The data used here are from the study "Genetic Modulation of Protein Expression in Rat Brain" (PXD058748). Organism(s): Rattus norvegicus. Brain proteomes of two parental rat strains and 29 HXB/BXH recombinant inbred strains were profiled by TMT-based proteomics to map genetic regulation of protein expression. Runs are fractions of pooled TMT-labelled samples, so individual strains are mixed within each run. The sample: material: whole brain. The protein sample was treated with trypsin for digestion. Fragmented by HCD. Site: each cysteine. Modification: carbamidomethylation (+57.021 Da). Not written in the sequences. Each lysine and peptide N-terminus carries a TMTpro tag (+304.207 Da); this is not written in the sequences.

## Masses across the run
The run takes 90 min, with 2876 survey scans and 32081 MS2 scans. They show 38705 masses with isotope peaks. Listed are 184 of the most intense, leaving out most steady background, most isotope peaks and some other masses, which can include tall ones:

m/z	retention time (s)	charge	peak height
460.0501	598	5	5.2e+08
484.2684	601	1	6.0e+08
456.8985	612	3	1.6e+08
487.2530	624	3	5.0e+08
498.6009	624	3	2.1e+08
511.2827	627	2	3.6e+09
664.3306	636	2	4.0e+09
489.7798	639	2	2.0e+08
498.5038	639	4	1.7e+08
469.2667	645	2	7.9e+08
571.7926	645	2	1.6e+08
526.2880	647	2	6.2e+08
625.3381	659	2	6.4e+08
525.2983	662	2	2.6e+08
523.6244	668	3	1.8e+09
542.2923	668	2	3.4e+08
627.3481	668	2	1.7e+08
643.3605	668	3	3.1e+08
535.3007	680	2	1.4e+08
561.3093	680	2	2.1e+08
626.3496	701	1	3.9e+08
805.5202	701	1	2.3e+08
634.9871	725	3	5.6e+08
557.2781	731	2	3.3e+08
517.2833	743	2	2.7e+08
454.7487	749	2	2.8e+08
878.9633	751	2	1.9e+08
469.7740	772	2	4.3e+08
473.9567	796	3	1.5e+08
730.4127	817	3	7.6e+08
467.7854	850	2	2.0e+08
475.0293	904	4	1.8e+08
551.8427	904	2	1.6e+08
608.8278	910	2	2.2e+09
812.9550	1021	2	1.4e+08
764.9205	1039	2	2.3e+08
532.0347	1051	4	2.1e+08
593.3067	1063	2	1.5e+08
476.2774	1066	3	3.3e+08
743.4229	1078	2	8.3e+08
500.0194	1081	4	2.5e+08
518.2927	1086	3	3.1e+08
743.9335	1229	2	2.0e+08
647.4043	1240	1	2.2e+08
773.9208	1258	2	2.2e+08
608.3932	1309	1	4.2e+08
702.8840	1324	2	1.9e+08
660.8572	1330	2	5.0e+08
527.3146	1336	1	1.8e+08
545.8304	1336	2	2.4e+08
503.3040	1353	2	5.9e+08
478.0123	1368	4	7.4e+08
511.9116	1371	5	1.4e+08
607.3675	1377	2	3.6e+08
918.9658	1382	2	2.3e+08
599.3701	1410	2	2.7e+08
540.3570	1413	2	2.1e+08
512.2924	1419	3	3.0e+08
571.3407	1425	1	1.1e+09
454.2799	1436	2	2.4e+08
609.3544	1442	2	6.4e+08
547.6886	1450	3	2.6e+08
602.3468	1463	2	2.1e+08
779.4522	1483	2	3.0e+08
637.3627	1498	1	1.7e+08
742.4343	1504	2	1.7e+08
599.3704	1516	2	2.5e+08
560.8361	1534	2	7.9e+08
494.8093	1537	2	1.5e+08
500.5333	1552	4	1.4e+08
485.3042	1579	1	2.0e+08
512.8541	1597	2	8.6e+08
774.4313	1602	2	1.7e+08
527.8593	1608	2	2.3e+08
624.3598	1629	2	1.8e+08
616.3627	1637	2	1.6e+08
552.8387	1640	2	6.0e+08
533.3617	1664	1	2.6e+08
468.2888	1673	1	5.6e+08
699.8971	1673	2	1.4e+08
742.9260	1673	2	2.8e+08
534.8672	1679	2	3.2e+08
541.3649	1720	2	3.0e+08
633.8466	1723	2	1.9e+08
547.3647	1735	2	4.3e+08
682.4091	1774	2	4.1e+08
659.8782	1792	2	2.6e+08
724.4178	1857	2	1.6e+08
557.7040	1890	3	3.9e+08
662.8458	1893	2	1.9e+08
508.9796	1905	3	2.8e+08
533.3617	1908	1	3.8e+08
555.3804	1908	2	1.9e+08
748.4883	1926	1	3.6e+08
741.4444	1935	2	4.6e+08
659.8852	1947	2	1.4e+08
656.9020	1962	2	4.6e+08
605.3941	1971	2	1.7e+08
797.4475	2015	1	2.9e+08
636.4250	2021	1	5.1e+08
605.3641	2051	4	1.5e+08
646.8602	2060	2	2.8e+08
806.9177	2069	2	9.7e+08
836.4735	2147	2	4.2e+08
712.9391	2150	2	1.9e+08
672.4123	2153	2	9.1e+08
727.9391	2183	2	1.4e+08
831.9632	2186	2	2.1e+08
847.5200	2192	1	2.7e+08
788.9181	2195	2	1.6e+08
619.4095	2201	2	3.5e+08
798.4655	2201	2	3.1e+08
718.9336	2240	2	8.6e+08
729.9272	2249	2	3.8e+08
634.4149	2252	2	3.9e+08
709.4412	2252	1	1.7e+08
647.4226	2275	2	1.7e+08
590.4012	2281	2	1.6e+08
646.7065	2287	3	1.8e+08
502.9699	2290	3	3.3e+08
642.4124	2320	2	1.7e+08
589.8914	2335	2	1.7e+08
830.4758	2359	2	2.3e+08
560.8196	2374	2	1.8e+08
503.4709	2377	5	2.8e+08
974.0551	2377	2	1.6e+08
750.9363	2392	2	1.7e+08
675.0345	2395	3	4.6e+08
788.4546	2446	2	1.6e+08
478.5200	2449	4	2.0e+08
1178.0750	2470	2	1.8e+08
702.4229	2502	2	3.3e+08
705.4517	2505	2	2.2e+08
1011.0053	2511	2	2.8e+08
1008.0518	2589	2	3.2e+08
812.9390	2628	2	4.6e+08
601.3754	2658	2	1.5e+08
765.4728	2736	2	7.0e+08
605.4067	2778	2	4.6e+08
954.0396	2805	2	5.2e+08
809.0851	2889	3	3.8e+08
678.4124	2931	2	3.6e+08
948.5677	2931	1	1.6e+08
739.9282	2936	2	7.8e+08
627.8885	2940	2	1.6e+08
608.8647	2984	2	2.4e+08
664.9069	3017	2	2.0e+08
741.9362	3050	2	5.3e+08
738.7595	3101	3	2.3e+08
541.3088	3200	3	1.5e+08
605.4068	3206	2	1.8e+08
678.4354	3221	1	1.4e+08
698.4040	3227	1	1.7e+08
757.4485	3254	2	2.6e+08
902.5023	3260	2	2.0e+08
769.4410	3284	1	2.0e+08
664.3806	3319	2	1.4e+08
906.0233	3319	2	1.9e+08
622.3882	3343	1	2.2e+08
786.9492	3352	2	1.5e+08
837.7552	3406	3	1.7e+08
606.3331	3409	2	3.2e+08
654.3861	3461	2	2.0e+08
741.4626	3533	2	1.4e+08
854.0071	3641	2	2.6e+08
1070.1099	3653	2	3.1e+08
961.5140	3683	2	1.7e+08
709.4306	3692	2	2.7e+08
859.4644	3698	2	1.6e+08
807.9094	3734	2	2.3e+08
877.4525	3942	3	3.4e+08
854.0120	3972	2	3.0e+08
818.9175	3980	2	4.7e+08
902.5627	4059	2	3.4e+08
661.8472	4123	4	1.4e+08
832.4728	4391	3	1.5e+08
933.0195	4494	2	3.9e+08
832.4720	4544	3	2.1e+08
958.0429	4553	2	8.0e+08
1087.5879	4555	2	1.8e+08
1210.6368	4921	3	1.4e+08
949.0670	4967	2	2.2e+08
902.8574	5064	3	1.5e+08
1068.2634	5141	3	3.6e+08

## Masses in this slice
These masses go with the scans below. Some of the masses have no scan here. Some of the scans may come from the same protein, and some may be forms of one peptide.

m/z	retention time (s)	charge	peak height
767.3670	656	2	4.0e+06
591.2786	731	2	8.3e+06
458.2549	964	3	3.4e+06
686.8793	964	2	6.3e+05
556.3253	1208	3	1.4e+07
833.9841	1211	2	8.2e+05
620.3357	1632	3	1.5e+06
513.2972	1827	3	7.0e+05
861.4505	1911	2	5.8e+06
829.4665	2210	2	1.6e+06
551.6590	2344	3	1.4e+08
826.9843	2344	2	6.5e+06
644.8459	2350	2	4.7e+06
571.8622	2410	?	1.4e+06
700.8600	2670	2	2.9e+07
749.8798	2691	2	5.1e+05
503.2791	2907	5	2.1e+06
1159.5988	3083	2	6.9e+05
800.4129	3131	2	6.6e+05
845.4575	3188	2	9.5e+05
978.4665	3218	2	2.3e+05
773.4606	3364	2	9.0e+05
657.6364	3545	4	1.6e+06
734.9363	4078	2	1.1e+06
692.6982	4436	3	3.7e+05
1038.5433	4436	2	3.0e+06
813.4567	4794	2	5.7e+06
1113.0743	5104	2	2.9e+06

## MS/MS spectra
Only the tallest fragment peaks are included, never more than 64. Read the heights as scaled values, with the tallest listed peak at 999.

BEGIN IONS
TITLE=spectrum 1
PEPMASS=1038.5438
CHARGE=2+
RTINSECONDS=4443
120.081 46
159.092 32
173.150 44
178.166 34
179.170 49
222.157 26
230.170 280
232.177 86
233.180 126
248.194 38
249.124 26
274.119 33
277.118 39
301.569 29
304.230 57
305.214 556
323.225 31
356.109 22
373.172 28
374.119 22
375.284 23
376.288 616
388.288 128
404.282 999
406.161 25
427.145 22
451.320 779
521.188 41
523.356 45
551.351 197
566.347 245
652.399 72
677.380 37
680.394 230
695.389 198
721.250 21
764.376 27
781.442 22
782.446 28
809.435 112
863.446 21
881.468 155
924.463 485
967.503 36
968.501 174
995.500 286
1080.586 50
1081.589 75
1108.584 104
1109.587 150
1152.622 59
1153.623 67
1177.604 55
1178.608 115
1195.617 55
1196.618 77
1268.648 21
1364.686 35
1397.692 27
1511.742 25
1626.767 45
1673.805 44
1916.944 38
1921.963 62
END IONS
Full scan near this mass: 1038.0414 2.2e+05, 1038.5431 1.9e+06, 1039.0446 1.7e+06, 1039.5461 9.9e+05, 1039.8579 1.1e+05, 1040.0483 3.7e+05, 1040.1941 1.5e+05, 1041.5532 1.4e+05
Peak assignments: 451.320 = y1, 566.347 = y2, 695.389 = y3, 881.468 = y4, 968.501 = y5, 1081.589 = y6, 1152.622 = y7, 404.282 = b1, 551.351 = b2, 680.394 = b3, 809.435 = b4, 924.463 = b5, 995.500 = b6, 1108.584 = b7, 1195.617 = b8, 677.380 = y3-18, 1177.604 = b8-18, 376.288 = a1, 523.356 = a2, 652.399 = a3, 781.442 = a4, 967.503 = a6, 1080.586 = a7, 249.124 = int. FE-28, 274.119 = int. SW, 277.118 = int. FE, 356.109 = int. EED-18, 374.119 = int. EED, 406.161 = int. FEE, 521.188 = int. FEED, 120.081 = immonium F, 159.092 = immonium W, 305.214 = tag ion, 1153.623 = y7 isotope, 1196.618 = b8 isotope
Likeliest peptide: VFEEDALSWEDK
Estimated confidence: almost certain

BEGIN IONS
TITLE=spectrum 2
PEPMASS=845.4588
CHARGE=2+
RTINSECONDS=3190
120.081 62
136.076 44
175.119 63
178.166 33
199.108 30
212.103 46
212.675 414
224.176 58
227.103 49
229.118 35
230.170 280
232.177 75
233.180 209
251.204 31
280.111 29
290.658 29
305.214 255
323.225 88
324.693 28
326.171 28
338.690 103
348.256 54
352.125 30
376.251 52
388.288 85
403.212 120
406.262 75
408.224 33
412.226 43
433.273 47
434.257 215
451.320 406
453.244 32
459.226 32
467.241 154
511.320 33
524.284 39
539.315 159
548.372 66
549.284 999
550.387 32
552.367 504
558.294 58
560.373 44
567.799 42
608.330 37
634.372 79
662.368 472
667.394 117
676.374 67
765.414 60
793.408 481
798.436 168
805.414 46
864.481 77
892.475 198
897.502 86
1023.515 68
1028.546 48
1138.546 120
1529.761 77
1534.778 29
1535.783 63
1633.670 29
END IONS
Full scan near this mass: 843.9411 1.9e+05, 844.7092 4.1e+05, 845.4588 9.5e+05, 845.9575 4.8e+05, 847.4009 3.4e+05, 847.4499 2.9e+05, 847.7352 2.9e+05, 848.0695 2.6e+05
Peak assignments: 451.320 = y1, 552.367 = y2, 667.394 = y3, 798.436 = y4, 897.502 = y5, 1028.546 = y6, 434.257 = b1, 549.284 = b2, 662.368 = b3, 793.408 = b4, 892.475 = b5, 1023.515 = b6, 1138.546 = b7, 406.262 = a1, 634.372 = a3, 765.414 = a4, 864.481 = a5, 229.118 = int. DI, 459.226 = int. DIMV, 305.214 = tag ion
Likeliest peptide: EDIMVMDTK
Estimated confidence: almost certain

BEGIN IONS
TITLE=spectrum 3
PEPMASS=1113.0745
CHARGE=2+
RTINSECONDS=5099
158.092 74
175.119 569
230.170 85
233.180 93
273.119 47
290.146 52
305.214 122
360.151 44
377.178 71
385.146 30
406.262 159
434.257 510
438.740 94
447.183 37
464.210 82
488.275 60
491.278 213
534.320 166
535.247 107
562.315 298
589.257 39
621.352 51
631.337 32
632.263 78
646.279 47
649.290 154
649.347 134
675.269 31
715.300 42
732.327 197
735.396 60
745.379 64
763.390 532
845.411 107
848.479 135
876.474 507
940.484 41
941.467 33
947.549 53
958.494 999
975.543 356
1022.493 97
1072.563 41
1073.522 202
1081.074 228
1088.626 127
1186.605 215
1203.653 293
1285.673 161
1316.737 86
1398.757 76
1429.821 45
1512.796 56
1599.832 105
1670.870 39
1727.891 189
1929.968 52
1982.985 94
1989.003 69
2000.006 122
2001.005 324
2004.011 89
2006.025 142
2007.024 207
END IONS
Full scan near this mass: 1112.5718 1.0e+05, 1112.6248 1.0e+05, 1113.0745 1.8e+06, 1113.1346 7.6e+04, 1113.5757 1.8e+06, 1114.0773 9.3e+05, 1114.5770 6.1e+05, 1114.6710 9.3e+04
Peak assignments: 175.119 = y1, 290.146 = y2, 377.178 = y3, 464.210 = y4, 535.247 = y5, 649.290 = y6, 1022.493 = y9, 434.257 = b1, 491.278 = b2, 562.315 = b3, 649.347 = b4, 763.390 = b5, 876.474 = b6, 975.543 = b7, 1088.626 = b8, 1203.653 = b9, 1316.737 = b10, 1429.821 = b11, 158.092 = y1-17, 273.119 = y2-17, 360.151 = y3-17, 447.183 = y4-17, 632.263 = y6-17, 732.327 = y7-64, 845.411 = y8-64, 958.494 = y9-64, 1073.522 = y10-64, 1186.605 = y11-64, 1285.673 = y12-64, 1398.757 = y13-64, 1512.796 = y14-64, 1599.832 = y15-64, 1670.870 = y16-64, 1727.891 = y17-64, 631.337 = b4-18, 745.379 = b5-18, 406.262 = a1, 534.320 = a3, 621.352 = a4, 735.396 = a5, 848.479 = a6, 947.549 = a7, 1081.074 = precursor-64(2+), 305.214 = tag ion
Likeliest peptide: EGASNLVIDLIM[Oxidation]NASSDR
Estimated confidence: almost certain

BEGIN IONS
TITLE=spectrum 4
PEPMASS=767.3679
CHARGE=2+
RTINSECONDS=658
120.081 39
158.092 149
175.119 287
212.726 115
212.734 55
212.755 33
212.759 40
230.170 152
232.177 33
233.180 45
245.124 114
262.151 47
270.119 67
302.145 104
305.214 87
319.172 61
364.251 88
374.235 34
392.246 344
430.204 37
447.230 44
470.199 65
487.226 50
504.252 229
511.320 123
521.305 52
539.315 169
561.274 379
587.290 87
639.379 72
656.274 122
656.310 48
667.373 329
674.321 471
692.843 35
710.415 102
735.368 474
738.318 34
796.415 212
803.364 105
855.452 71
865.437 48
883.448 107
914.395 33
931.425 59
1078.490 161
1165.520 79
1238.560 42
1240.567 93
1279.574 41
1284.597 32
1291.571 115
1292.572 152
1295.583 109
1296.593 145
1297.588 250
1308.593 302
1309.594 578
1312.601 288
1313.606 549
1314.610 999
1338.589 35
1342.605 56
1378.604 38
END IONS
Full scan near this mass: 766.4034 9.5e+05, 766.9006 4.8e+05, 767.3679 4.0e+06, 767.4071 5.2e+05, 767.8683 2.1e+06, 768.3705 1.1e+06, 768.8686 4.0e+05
Peak assignments: 175.119 = y1, 262.151 = y2, 319.172 = y3, 447.230 = y4, 504.252 = y5, 738.318 = y7, 392.246 = b1, 539.315 = b2, 667.373 = b3, 796.415 = b4, 883.448 = b5, 158.092 = y1-17, 245.124 = y2-17, 302.145 = y3-17, 430.204 = y4-17, 487.226 = y5-17, 587.290 = y6-64, 674.321 = y7-64, 803.364 = y8-64, 931.425 = y9-64, 1078.490 = y10-64, 521.305 = b2-18, 865.437 = b5-18, 364.251 = a1, 511.320 = a2, 639.379 = a3, 855.452 = a5, 735.368 = precursor-64(2+), 120.081 = immonium F, 305.214 = tag ion
Likeliest peptide: SFQESM[Oxidation]GQGSR
Estimated confidence: almost certain

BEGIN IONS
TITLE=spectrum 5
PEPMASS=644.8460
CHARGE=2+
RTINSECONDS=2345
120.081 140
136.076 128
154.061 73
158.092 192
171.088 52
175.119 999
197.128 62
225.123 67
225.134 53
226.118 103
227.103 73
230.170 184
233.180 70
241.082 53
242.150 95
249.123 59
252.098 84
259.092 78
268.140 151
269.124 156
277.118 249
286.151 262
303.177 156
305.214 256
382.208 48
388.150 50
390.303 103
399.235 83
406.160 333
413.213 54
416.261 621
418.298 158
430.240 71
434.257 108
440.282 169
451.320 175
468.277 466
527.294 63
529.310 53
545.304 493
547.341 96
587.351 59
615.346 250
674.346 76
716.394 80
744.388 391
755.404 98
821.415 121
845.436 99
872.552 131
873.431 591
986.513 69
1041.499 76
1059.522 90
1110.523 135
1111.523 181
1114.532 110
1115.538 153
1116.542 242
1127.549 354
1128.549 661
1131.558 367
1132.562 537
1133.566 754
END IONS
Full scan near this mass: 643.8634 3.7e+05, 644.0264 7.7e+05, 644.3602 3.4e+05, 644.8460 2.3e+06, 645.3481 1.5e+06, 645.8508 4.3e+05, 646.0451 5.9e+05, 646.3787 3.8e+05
Peak assignments: 175.119 = y1, 303.177 = y2, 416.261 = y3, 545.304 = y4, 674.346 = y5, 821.415 = y6, 468.277 = b1, 615.346 = b2, 744.388 = b3, 873.431 = b4, 986.513 = b5, 158.092 = y1-17, 286.151 = y2-17, 399.235 = y3-17, 527.294 = y4-18, 440.282 = a1, 587.351 = a2, 716.394 = a3, 845.436 = a4, 241.082 = int. EE-18, 242.150 = int. IQ, 249.123 = int. FE-28, 259.092 = int. EE, 277.118 = int. FE, 388.150 = int. FEE-18, 406.160 = int. FEE, 120.081 = immonium F, 136.076 = immonium Y, 305.214 = tag ion
Likeliest peptide: YFEEIQR
Estimated confidence: almost certain

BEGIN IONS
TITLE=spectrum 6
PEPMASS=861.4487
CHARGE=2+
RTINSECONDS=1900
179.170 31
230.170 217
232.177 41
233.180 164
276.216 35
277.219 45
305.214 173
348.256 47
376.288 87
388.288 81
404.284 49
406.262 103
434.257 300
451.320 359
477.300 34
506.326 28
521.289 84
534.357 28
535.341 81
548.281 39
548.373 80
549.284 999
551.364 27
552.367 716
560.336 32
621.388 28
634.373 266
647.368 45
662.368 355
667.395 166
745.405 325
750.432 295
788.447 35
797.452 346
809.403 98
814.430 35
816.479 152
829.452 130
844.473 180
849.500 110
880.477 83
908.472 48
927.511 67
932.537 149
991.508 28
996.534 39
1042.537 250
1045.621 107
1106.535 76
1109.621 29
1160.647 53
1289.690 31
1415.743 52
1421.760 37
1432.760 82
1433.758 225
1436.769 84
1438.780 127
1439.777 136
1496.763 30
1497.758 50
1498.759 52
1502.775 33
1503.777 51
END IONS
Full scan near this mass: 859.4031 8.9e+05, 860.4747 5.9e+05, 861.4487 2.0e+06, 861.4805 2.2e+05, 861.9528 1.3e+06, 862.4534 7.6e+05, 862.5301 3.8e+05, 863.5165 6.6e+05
Relative to scan 2, this peptide measures about 31.98 Da heavier. Recurring here: that scan's b1, b2, b3, y1, y2 and y3.
Peak assignments: 451.320 = y1, 552.367 = y2, 667.395 = y3, 814.430 = y4, 434.257 = b1, 549.284 = b2, 662.368 = b3, 809.403 = b4, 908.472 = b5, 534.357 = y2-18, 535.341 = y2-17, 750.432 = y4-64, 849.500 = y5-64, 996.534 = y6-64, 1109.621 = y7-64, 745.405 = b4-64, 844.473 = b5-64, 991.508 = b6-64, 1106.535 = b7-64, 406.262 = a1, 521.289 = a2, 634.373 = a3, 880.477 = a5, 829.452 = precursor-64(2+), 305.214 = tag ion
Likeliest peptide: EDIM[Oxidation]VM[Oxidation]DTK
Estimated confidence: almost certain

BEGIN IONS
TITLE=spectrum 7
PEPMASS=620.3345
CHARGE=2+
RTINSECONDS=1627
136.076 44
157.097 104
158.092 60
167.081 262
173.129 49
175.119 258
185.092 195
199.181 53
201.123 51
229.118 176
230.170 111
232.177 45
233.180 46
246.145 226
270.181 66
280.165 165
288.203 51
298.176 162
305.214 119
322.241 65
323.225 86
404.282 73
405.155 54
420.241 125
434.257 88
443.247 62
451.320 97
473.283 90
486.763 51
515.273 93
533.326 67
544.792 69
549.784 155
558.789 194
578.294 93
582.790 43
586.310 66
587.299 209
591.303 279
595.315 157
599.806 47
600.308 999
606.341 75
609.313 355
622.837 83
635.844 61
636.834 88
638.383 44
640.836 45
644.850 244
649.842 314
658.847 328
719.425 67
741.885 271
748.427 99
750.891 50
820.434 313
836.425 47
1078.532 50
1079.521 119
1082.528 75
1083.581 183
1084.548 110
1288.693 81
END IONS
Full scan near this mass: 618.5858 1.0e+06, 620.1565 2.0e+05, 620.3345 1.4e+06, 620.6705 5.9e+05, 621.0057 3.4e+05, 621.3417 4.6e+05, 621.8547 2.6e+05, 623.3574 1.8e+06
Peak assignments: 175.119 = y1, 820.434 = y7, 420.241 = b1, 606.341 = b3, 719.425 = b4, 158.092 = y1-17, 405.155 = y3-17, 305.214 = tag ion
Likeliest peptide: DVSIVCSR
Estimated confidence: about even

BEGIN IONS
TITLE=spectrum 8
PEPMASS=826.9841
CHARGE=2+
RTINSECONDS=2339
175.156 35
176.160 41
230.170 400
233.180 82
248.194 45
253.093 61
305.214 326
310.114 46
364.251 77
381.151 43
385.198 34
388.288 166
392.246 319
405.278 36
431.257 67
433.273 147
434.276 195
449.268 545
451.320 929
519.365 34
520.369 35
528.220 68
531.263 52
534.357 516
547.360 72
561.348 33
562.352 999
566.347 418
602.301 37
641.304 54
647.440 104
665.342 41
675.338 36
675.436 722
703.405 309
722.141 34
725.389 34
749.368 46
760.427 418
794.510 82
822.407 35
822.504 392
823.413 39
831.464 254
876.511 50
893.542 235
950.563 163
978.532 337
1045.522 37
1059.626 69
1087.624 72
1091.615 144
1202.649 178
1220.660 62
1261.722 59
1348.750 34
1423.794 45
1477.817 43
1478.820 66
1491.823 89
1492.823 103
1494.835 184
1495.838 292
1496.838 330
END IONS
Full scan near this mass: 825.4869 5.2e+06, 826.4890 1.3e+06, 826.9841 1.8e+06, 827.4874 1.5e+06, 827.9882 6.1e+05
Peak assignments: 451.320 = y1, 566.347 = y2, 703.405 = y3, 760.427 = y4, 831.464 = y5, 978.532 = y6, 1091.615 = y7, 1261.722 = y9, 392.246 = b1, 449.268 = b2, 562.352 = b3, 675.436 = b4, 822.504 = b5, 893.542 = b6, 950.563 = b7, 1087.624 = b8, 1202.649 = b9, 431.257 = b2-18, 364.251 = a1, 534.357 = a3, 647.440 = a4, 794.510 = a5, 1059.626 = a8, 253.093 = int. HD, 310.114 = int. GHD, 381.151 = int. AGHD, 305.214 = tag ion
Likeliest peptide: SGIIFAGHDK
Estimated confidence: almost certain

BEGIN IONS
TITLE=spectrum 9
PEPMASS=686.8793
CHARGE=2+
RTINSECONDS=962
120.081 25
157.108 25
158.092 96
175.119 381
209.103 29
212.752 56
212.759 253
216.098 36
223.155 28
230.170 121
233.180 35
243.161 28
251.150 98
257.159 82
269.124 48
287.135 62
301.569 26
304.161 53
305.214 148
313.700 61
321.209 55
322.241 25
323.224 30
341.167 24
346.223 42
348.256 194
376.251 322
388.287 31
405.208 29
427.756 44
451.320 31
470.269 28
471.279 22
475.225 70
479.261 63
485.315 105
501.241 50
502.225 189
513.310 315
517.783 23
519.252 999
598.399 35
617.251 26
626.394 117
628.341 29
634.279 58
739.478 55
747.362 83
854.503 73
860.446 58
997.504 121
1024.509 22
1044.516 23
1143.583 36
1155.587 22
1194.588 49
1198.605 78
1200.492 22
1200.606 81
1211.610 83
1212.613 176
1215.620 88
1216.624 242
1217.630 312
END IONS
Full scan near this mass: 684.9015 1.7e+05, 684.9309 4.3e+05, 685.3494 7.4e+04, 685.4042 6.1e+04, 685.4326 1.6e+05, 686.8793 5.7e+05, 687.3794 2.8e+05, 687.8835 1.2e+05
Peak assignments: 175.119 = y1, 304.161 = y2, 405.208 = y3, 519.252 = y4, 634.279 = y5, 747.362 = y6, 860.446 = y7, 997.504 = y8, 376.251 = b1, 513.310 = b2, 626.394 = b3, 739.478 = b4, 854.503 = b5, 427.756 = b5(2+), 157.108 = y1-18, 158.092 = y1-17, 287.135 = y2-17, 501.241 = y4-18, 502.225 = y4-17, 617.251 = y5-17, 348.256 = a1, 485.315 = a2, 598.399 = a3, 216.098 = int. NT, 223.155 = int. HL-28, 251.150 = int. HL, 479.261 = int. HLLD, 305.214 = tag ion
Likeliest peptide: AHLLDNTER
Estimated confidence: almost certain

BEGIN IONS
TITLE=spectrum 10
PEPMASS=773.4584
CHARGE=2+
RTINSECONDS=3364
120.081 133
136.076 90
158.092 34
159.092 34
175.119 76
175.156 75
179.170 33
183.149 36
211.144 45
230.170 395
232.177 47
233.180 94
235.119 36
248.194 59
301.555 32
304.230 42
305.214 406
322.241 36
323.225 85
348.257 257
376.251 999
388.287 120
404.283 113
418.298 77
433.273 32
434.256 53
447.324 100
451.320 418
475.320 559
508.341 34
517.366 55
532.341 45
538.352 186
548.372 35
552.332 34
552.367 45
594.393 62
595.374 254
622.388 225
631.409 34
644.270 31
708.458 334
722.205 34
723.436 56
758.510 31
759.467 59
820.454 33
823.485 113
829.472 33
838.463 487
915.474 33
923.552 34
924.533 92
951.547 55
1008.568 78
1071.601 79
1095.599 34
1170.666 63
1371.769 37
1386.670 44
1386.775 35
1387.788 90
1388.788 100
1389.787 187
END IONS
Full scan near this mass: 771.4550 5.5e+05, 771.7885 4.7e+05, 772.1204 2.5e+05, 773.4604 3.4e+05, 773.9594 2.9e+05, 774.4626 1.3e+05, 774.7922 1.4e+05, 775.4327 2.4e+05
Peak assignments: 451.320 = y1, 538.352 = y2, 595.374 = y3, 708.458 = y4, 823.485 = y5, 924.533 = y6, 1071.601 = y7, 1170.666 = y8, 376.251 = b1, 475.320 = b2, 622.388 = b3, 723.436 = b4, 838.463 = b5, 951.547 = b6, 1008.568 = b7, 1095.599 = b8, 820.454 = b5-18, 348.257 = a1, 447.324 = a2, 594.393 = a3, 923.552 = a6, 120.081 = immonium F, 305.214 = tag ion
Likeliest peptide: AVFTDLGSK
Estimated confidence: almost certain

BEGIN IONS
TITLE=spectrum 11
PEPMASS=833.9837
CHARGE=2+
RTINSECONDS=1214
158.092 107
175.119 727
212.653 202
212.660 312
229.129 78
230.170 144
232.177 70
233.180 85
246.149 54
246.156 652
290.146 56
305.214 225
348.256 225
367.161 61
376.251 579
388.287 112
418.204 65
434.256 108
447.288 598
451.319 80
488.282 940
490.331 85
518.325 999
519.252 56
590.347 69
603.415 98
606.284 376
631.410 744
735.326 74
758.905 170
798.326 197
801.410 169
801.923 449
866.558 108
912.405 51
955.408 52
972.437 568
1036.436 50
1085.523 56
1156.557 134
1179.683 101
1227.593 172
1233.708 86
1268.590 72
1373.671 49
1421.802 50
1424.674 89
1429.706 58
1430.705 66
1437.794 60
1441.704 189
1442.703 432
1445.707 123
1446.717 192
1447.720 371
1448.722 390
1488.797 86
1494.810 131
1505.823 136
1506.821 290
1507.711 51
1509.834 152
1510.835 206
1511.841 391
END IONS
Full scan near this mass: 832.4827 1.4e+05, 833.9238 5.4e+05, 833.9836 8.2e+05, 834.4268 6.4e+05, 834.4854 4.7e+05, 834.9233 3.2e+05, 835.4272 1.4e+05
Peak assignments: 175.119 = y1, 246.156 = y2, 488.282 = y4, 801.410 = y7, 1233.708 = y8, 434.256 = b1, 866.558 = b2, 1179.683 = b5, 590.347 = b5(2+), 1421.802 = b7, 158.092 = y1-17, 229.129 = y2-17, 631.410 = int. KPT, 305.214 = tag ion
Likeliest peptide: EKPTDLEAR
Estimated confidence: highly likely

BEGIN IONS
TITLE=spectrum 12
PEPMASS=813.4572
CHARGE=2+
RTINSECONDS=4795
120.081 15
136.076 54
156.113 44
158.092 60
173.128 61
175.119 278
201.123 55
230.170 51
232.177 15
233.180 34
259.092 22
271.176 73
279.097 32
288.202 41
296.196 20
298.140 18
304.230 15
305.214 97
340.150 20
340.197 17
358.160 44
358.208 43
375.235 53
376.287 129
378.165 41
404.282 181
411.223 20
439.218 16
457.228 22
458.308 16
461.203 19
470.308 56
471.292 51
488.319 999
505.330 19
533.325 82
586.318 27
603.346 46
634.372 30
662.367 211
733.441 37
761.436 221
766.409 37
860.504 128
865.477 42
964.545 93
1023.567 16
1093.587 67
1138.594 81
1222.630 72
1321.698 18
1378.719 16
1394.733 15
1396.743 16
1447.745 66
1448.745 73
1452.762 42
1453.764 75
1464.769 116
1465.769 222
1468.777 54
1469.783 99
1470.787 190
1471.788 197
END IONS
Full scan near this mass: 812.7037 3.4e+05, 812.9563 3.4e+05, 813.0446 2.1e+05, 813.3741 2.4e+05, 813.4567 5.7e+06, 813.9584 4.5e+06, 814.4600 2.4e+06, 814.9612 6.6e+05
Peak assignments: 175.119 = y1, 288.202 = y2, 375.235 = y3, 488.319 = y4, 603.346 = y5, 766.409 = y6, 865.477 = y7, 964.545 = y8, 1093.587 = y9, 1222.630 = y10, 404.282 = b1, 533.325 = b2, 662.367 = b3, 761.436 = b4, 860.504 = b5, 1023.567 = b6, 1138.594 = b7, 158.092 = y1-17, 271.176 = y2-17, 358.208 = y3-17, 470.308 = y4-18, 471.292 = y4-17, 586.318 = y5-17, 376.287 = a1, 505.330 = a2, 634.372 = a3, 733.441 = a4, 173.128 = int. LS-28, 201.123 = int. LS, 259.092 = int. EE, 279.097 = int. YD, 340.150 = int. EEV-18, 358.160 = int. EEV, 378.165 = int. VYD, 457.228 = int. EEVV, 136.076 = immonium Y, 305.214 = tag ion
Likeliest peptide: VEEVVYDLSIR
Estimated confidence: almost certain

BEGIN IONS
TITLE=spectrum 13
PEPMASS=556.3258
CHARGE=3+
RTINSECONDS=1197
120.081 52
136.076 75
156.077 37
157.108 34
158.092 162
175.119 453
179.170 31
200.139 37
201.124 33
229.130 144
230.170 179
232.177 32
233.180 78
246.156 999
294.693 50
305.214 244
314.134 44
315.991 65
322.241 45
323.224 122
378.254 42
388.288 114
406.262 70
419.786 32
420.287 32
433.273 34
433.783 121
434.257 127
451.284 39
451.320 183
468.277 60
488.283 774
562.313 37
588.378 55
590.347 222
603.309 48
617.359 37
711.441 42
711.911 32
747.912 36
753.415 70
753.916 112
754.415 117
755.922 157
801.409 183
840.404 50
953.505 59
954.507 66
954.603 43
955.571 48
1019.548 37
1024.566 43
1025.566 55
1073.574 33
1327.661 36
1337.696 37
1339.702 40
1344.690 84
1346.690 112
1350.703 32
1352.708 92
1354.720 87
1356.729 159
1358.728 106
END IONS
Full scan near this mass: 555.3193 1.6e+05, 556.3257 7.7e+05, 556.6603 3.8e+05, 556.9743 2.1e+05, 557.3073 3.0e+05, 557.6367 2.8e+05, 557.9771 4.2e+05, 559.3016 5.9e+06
Same neutral mass as scan 11, in a different charge state and at about the same time. The peaks in common include scan 11's b1, b5(2+), y1, y2, y4 and y7.
Peak assignments: 175.119 = y1, 246.156 = y2, 488.283 = y4, 603.309 = y5, 801.409 = y7, 617.359 = y8(2+), 434.257 = b1, 433.783 = b2(2+), 590.347 = b5(2+), 157.108 = y1-18, 158.092 = y1-17, 229.130 = y2-17, 406.262 = a1, 314.134 = int. PTD, 305.214 = tag ion
Likeliest peptide: EKPTDLEAR
Estimated confidence: almost certain

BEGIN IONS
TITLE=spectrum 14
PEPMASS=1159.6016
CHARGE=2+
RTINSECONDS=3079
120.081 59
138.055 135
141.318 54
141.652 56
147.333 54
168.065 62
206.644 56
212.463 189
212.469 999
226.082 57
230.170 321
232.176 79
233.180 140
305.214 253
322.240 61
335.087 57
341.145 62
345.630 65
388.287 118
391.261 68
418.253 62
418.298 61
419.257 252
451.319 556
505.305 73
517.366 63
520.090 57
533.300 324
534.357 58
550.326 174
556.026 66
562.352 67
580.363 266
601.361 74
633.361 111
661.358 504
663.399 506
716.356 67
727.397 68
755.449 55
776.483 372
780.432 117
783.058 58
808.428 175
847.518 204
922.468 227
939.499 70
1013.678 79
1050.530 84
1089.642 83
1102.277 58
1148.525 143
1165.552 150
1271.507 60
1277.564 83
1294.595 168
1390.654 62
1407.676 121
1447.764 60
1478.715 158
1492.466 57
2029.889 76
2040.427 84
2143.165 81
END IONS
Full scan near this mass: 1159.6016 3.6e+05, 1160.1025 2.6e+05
Peak assignments: 451.319 = y1, 580.363 = y2, 727.397 = y3, 419.257 = b1, 533.300 = b2, 661.358 = b3, 808.428 = b4, 922.468 = b5, 1050.530 = b6, 1165.552 = b7, 1294.595 = b8, 1407.676 = b9, 1478.715 = b10, 562.352 = y2-18, 663.399 = y3-64, 776.483 = y4-64, 847.518 = y5-64, 1089.642 = y7-64, 1148.525 = b7-17, 1277.564 = b8-17, 1390.654 = b9-17, 391.261 = a1, 505.305 = a2, 633.361 = a3, 780.432 = a4, 120.081 = immonium F, 305.214 = tag ion
Likeliest peptide: NNQFNQDELALM[Oxidation]EK
Estimated confidence: almost certain

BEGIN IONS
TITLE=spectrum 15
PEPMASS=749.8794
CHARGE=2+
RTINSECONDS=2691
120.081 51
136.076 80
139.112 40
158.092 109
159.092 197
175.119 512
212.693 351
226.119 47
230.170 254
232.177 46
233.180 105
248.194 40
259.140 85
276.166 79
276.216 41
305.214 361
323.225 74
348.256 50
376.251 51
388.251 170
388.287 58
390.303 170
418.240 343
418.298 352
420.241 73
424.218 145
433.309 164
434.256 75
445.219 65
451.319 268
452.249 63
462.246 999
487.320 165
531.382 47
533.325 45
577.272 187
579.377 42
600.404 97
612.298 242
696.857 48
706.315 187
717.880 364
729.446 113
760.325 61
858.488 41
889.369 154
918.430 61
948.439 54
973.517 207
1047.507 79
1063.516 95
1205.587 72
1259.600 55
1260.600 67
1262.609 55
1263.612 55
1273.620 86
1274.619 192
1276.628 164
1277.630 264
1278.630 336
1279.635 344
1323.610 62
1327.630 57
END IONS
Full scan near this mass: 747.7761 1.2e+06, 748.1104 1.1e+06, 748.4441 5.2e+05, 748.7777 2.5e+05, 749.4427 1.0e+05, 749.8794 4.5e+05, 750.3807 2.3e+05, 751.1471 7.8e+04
Peak assignments: 175.119 = y1, 276.166 = y2, 462.246 = y3, 577.272 = y4, 706.315 = y5, 948.439 = y7, 1047.507 = y8, 452.249 = b1, 158.092 = y1-17, 259.140 = y2-17, 445.219 = y3-17, 487.320 = b2-64, 600.404 = b3-64, 729.446 = b4-64, 858.488 = b5-64, 973.517 = b6-64, 1205.587 = b7-18, 717.880 = precursor-64(2+), 159.092 = immonium W, 305.214 = tag ion
Likeliest peptide: M[Oxidation]VLEEDWTR
Estimated confidence: almost certain

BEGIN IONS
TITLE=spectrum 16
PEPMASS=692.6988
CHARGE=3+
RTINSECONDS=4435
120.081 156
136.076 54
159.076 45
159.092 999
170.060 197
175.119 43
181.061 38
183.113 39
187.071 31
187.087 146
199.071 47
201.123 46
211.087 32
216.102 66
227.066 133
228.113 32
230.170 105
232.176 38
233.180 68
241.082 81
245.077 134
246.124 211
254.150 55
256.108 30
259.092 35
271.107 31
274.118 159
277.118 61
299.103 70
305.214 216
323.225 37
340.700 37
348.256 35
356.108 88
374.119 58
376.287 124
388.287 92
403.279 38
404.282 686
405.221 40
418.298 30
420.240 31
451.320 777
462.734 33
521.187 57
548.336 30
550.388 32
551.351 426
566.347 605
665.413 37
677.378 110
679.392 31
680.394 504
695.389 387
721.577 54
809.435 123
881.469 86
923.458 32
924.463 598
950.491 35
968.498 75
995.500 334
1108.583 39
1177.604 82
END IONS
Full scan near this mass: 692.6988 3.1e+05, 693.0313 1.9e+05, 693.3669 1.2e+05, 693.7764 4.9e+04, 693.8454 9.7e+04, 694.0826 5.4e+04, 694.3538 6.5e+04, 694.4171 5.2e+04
Same neutral mass as scan 1, in a different charge state and at about the same time. Recurring here: that scan's b5, b6, b7, y1, y2, y3, y4 and y5.
Peak assignments: 451.320 = y1, 566.347 = y2, 695.389 = y3, 881.469 = y4, 968.498 = y5, 404.282 = b1, 551.351 = b2, 680.394 = b3, 809.435 = b4, 924.463 = b5, 995.500 = b6, 1108.583 = b7, 548.336 = y2-18, 677.378 = y3-18, 950.491 = y5-18, 1177.604 = b8-18, 376.287 = a1, 159.076 = int. DA-28, 183.113 = int. LS-18, 187.071 = int. DA, 201.123 = int. LS, 227.066 = int. ED-18, 241.082 = int. EE-18, 245.077 = int. ED, 246.124 = int. SW-28, 256.108 = int. SW-18, 259.092 = int. EE, 274.118 = int. SW, 277.118 = int. FE, 356.108 = int. EED-18, 374.119 = int. EED, 521.187 = int. FEED, 120.081 = immonium F, 159.092 = immonium W, 305.214 = tag ion
Likeliest peptide: VFEEDALSWEDK
Estimated confidence: almost certain

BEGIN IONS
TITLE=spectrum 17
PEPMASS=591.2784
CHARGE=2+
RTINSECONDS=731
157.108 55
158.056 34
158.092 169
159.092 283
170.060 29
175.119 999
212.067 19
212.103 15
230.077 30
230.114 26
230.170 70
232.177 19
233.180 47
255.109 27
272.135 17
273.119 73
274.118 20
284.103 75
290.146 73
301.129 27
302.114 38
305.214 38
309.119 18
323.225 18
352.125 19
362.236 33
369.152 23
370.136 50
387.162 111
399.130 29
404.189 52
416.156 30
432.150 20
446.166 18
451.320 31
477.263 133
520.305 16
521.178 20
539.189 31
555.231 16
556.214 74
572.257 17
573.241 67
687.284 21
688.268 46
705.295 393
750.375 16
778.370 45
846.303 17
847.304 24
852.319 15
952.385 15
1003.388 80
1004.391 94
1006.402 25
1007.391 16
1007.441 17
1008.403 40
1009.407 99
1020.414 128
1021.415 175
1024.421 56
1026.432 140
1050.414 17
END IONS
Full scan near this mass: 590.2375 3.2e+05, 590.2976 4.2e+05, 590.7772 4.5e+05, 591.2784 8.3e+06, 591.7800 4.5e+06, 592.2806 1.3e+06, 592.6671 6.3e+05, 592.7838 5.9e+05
Peak assignments: 175.119 = y1, 290.146 = y2, 404.189 = y3, 705.295 = y5, 362.236 = b1, 477.263 = b2, 778.370 = b4, 1007.441 = b6, 157.108 = y1-18, 158.092 = y1-17, 272.135 = y2-18, 273.119 = y2-17, 387.162 = y3-17, 572.257 = y4-18, 573.241 = y4-17, 687.284 = y5-18, 688.268 = y5-17, 750.375 = a4, 230.077 = int. ND, 274.118 = int. DW-28, 301.129 = int. WN, 302.114 = int. DW, 416.156 = int. DWN, 159.092 = immonium W, 305.214 = tag ion
Likeliest peptide: GDDWNDR
Estimated confidence: highly likely

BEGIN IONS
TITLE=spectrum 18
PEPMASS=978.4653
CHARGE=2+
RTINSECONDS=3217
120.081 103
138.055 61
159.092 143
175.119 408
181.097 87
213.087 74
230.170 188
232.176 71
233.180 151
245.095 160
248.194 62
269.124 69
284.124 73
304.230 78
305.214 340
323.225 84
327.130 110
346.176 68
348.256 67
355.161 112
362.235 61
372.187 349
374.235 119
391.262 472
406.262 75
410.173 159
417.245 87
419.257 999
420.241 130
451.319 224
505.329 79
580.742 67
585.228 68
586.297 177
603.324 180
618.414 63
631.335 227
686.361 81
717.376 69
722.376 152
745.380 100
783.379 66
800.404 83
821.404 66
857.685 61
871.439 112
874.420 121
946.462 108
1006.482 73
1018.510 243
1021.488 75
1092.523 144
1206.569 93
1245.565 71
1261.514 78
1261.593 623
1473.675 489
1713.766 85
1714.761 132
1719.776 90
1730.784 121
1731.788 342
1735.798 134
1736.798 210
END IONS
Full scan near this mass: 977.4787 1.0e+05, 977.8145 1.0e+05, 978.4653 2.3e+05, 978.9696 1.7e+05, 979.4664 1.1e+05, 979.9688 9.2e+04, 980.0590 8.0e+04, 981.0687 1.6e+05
Peak assignments: 175.119 = y1, 417.245 = y3, 603.324 = y4, 419.257 = b1, 631.335 = b3, 745.380 = b4, 874.420 = b5, 1021.488 = b6, 1092.523 = b7, 1206.569 = b8, 586.297 = y4-17, 686.361 = y5-64, 800.404 = y6-64, 871.439 = y7-64, 1018.510 = y8-64, 1261.593 = y10-64, 1473.675 = y12-64, 391.262 = a1, 946.462 = precursor-64(2+), 327.130 = int. PDN, 120.081 = immonium F, 159.092 = immonium W, 305.214 = tag ion
Likeliest peptide: NPDNEFANM[Oxidation]WIER
Estimated confidence: almost certain

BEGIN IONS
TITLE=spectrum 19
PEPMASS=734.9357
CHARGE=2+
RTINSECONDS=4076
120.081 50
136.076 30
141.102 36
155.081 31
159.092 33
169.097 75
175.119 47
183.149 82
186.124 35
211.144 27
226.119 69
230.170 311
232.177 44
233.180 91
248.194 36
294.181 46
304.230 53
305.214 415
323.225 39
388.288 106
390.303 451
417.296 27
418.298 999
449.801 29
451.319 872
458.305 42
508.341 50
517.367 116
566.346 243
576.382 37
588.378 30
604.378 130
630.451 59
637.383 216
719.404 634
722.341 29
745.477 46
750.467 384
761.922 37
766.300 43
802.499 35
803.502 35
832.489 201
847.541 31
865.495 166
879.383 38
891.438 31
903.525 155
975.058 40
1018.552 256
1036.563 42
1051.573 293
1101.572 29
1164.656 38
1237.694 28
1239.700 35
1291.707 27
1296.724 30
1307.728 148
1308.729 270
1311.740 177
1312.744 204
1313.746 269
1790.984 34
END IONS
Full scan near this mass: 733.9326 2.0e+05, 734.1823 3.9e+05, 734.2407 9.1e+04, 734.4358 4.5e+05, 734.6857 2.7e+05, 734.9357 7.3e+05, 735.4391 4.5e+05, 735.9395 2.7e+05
Peak assignments: 451.319 = y1, 566.346 = y2, 637.383 = y3, 750.467 = y4, 865.495 = y5, 1051.573 = y6, 418.298 = b1, 604.378 = b2, 719.404 = b3, 832.489 = b4, 903.525 = b5, 1018.552 = b6, 390.303 = a1, 576.382 = a2, 159.092 = immonium W, 305.214 = tag ion
Likeliest peptide: IWDLADK
Estimated confidence: more likely than not
Competing matches: LWDIADK - less likely

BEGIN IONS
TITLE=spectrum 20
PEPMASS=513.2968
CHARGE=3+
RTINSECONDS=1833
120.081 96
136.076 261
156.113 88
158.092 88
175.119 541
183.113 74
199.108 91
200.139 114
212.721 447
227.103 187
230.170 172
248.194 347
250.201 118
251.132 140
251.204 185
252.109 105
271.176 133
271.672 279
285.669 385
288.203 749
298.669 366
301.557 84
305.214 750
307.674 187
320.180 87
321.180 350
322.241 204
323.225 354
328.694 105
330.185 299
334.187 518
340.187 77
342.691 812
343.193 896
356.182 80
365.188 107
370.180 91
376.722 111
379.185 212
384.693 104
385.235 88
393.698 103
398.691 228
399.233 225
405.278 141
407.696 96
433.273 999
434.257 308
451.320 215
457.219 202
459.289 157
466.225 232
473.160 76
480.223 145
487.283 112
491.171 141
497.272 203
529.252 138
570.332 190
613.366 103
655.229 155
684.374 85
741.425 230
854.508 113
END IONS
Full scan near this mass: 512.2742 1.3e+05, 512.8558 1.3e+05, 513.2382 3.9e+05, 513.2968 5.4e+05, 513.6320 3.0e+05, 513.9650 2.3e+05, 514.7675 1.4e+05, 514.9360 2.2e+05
Peak assignments: 175.119 = y1, 288.203 = y2, 613.366 = y5, 741.425 = y6, 854.508 = y7, 433.273 = b1, 570.332 = b2, 285.669 = b2(2+), 684.374 = b3, 342.691 = b3(2+), 399.233 = b4(2+), 158.092 = y1-17, 271.176 = y2-17, 497.272 = y4-17, 405.278 = a1, 340.187 = int. PEI, 305.214 = tag ion
Likeliest peptide: QHNIQVPEIR
Estimated confidence: almost certain

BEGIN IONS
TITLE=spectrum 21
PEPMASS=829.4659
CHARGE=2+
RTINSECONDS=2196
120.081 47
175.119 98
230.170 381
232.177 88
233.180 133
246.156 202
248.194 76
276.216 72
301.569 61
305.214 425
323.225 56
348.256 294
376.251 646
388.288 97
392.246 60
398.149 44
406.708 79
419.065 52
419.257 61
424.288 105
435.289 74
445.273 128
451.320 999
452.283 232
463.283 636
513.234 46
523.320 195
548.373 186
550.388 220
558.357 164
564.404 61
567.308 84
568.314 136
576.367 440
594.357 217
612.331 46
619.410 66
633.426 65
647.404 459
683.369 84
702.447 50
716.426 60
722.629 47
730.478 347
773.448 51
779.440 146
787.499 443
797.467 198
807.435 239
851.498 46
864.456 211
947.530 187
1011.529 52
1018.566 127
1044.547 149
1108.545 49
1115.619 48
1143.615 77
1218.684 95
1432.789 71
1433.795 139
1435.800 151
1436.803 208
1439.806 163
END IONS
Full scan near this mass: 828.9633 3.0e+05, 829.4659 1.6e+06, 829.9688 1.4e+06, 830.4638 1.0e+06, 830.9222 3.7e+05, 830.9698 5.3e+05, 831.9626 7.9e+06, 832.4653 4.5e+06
Peak assignments: 451.320 = y1, 550.388 = y2, 851.498 = y5, 1011.529 = y6, 376.251 = b1, 463.283 = b2, 576.367 = b3, 647.404 = b4, 807.435 = b5, 864.456 = b6, 1108.545 = b8, 633.426 = y3-64, 730.478 = y4-64, 787.499 = y5-64, 947.530 = y6-64, 1018.566 = y7-64, 1218.684 = y9-64, 445.273 = b2-18, 558.357 = b3-18, 1044.547 = b8-64, 1143.615 = b9-64, 348.256 = a1, 435.289 = a2, 548.373 = a3, 619.410 = a4, 779.440 = a5, 797.467 = precursor-64(2+), 305.214 = tag ion
Likeliest peptide: ASLACGPM[Oxidation]VK
Estimated confidence: almost certain

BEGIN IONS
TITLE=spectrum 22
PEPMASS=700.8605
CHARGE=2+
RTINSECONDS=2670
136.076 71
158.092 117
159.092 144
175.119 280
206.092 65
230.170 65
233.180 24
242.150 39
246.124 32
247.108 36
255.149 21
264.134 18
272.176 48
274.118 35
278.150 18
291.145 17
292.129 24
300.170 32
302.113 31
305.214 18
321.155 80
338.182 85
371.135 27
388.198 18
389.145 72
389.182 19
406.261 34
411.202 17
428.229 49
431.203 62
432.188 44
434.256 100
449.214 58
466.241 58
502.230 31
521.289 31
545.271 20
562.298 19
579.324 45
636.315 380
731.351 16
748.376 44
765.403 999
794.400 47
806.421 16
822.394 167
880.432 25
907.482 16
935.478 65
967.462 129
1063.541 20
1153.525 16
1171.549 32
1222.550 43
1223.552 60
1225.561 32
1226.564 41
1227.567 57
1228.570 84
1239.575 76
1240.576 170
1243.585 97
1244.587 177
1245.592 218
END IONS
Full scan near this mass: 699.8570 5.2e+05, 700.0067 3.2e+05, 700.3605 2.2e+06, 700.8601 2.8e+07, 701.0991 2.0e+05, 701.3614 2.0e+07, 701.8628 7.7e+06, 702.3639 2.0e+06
Peak assignments: 175.119 = y1, 338.182 = y2, 466.241 = y3, 579.324 = y4, 765.403 = y5, 880.432 = y6, 967.462 = y7, 434.256 = b1, 521.289 = b2, 636.315 = b3, 822.394 = b4, 935.478 = b5, 1063.541 = b6, 158.092 = y1-17, 321.155 = y2-17, 449.214 = y3-17, 562.298 = y4-17, 748.376 = y5-17, 406.261 = a1, 794.400 = a4, 907.482 = a5, 242.150 = int. LQ, 264.134 = int. QY-28, 272.176 = int. WL-28, 274.118 = int. DW-28, 292.129 = int. QY, 300.170 = int. WL, 302.113 = int. DW, 371.135 = int. SDW-18, 389.145 = int. SDW, 428.229 = int. WLQ, 502.230 = int. SDWL, 136.076 = immonium Y, 159.092 = immonium W, 305.214 = tag ion
Likeliest peptide: ESDWLQYR
Estimated confidence: almost certain

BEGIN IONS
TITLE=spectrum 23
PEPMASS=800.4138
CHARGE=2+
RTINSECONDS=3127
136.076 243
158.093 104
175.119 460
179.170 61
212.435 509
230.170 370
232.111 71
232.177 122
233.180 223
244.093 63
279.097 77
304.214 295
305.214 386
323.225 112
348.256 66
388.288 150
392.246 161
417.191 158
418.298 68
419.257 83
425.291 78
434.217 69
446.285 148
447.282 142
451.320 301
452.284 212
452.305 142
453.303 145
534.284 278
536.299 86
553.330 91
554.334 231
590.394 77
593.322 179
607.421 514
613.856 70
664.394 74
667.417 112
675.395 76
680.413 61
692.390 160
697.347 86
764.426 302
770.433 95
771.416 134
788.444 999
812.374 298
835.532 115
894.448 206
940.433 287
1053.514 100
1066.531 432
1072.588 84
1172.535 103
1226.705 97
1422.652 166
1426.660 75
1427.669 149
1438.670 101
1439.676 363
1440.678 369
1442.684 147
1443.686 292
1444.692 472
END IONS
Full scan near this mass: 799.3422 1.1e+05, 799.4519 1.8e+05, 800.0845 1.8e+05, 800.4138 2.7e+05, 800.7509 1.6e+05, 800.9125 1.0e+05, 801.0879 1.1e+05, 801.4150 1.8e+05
Peak assignments: 175.119 = y1, 434.217 = y3, 788.444 = y6, 1066.531 = y8, 419.257 = b1, 534.284 = b2, 697.347 = b3, 812.374 = b4, 940.433 = b5, 1053.514 = b6, 158.093 = y1-17, 417.191 = y3-17, 771.416 = y6-17, 136.076 = immonium Y, 305.214 = tag ion
Likeliest peptide: NDYDQLLCVR
Estimated confidence: highly likely

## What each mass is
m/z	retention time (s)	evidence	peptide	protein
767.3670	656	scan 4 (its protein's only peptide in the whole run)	SFQESM[Oxidation]GQGSR	Prickle2 (rests on one peptide)
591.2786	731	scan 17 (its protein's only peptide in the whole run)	GDDWNDR	Srrt (rests on one peptide)
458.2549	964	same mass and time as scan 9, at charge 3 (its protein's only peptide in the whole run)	AHLLDNTER	Vti1a (rests on one peptide)
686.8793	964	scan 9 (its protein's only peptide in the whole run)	AHLLDNTER	Vti1a (rests on one peptide)
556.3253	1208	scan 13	EKPTDLEAR	Nf1
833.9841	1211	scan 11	EKPTDLEAR	Nf1
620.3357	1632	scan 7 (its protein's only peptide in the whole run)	DVSIVCSR (uncertain)	Cd163, if the peptide is right (rests on one peptide)
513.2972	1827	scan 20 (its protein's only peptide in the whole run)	QHNIQVPEIR	Hivep2 (rests on one peptide)
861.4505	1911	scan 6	EDIM[Oxidation]VM[Oxidation]DTK	Itpr1
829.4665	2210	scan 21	ASLACGPM[Oxidation]VK	Dync1h1
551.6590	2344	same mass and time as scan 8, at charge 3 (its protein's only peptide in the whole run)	SGIIFAGHDK	Lsamp (rests on one peptide)
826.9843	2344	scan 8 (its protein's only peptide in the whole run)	SGIIFAGHDK	Lsamp (rests on one peptide)
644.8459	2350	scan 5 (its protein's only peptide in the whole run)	YFEEIQR	Ncoa5 (rests on one peptide)
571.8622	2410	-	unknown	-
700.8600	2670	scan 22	ESDWLQYR	Amph
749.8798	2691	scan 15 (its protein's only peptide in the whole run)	M[Oxidation]VLEEDWTR	Pofut2 (rests on one peptide)
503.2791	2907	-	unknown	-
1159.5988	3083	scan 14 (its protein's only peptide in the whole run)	NNQFNQDELALM[Oxidation]EK	Tnfaip8 (rests on one peptide)
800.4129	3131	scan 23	NDYDQLLCVR	Vps13d
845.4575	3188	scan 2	EDIMVMDTK	Itpr1
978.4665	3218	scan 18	NPDNEFANM[Oxidation]WIER	Dock1
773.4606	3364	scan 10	AVFTDLGSK	Dock1
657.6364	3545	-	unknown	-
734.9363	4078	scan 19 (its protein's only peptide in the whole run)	IWDLADK (I or L uncertain)	Eml6 (rests on one peptide)
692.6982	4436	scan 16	VFEEDALSWEDK	Dync1h1
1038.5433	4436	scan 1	VFEEDALSWEDK	Dync1h1
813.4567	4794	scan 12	VEEVVYDLSIR	Tsn
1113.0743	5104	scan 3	EGASNLVIDLIM[Oxidation]NASSDR	Itpr1

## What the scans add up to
- Scans 1, 16 and 21: 2 peptides of Cytoplasmic dynein 1 heavy chain 1 (Dync1h1, P38650). These scans cover residues 1513-1524 and 3383-3392 of its 4644 residues.
- Scans 2, 3 and 6: 2 peptides of Inositol 1,4,5-trisphosphate-gated calcium channel ITPR1 (Itpr1, P29994). These scans cover residues 963-971 and 1802-1819 of its 2750 residues.
- Scans 10 and 18: 2 peptides of Dedicator of cyto-kinesis 1 (Dock1, A0ABK0LYE1). These scans cover residues 280-288 and 1470-1482 of its 1885 residues.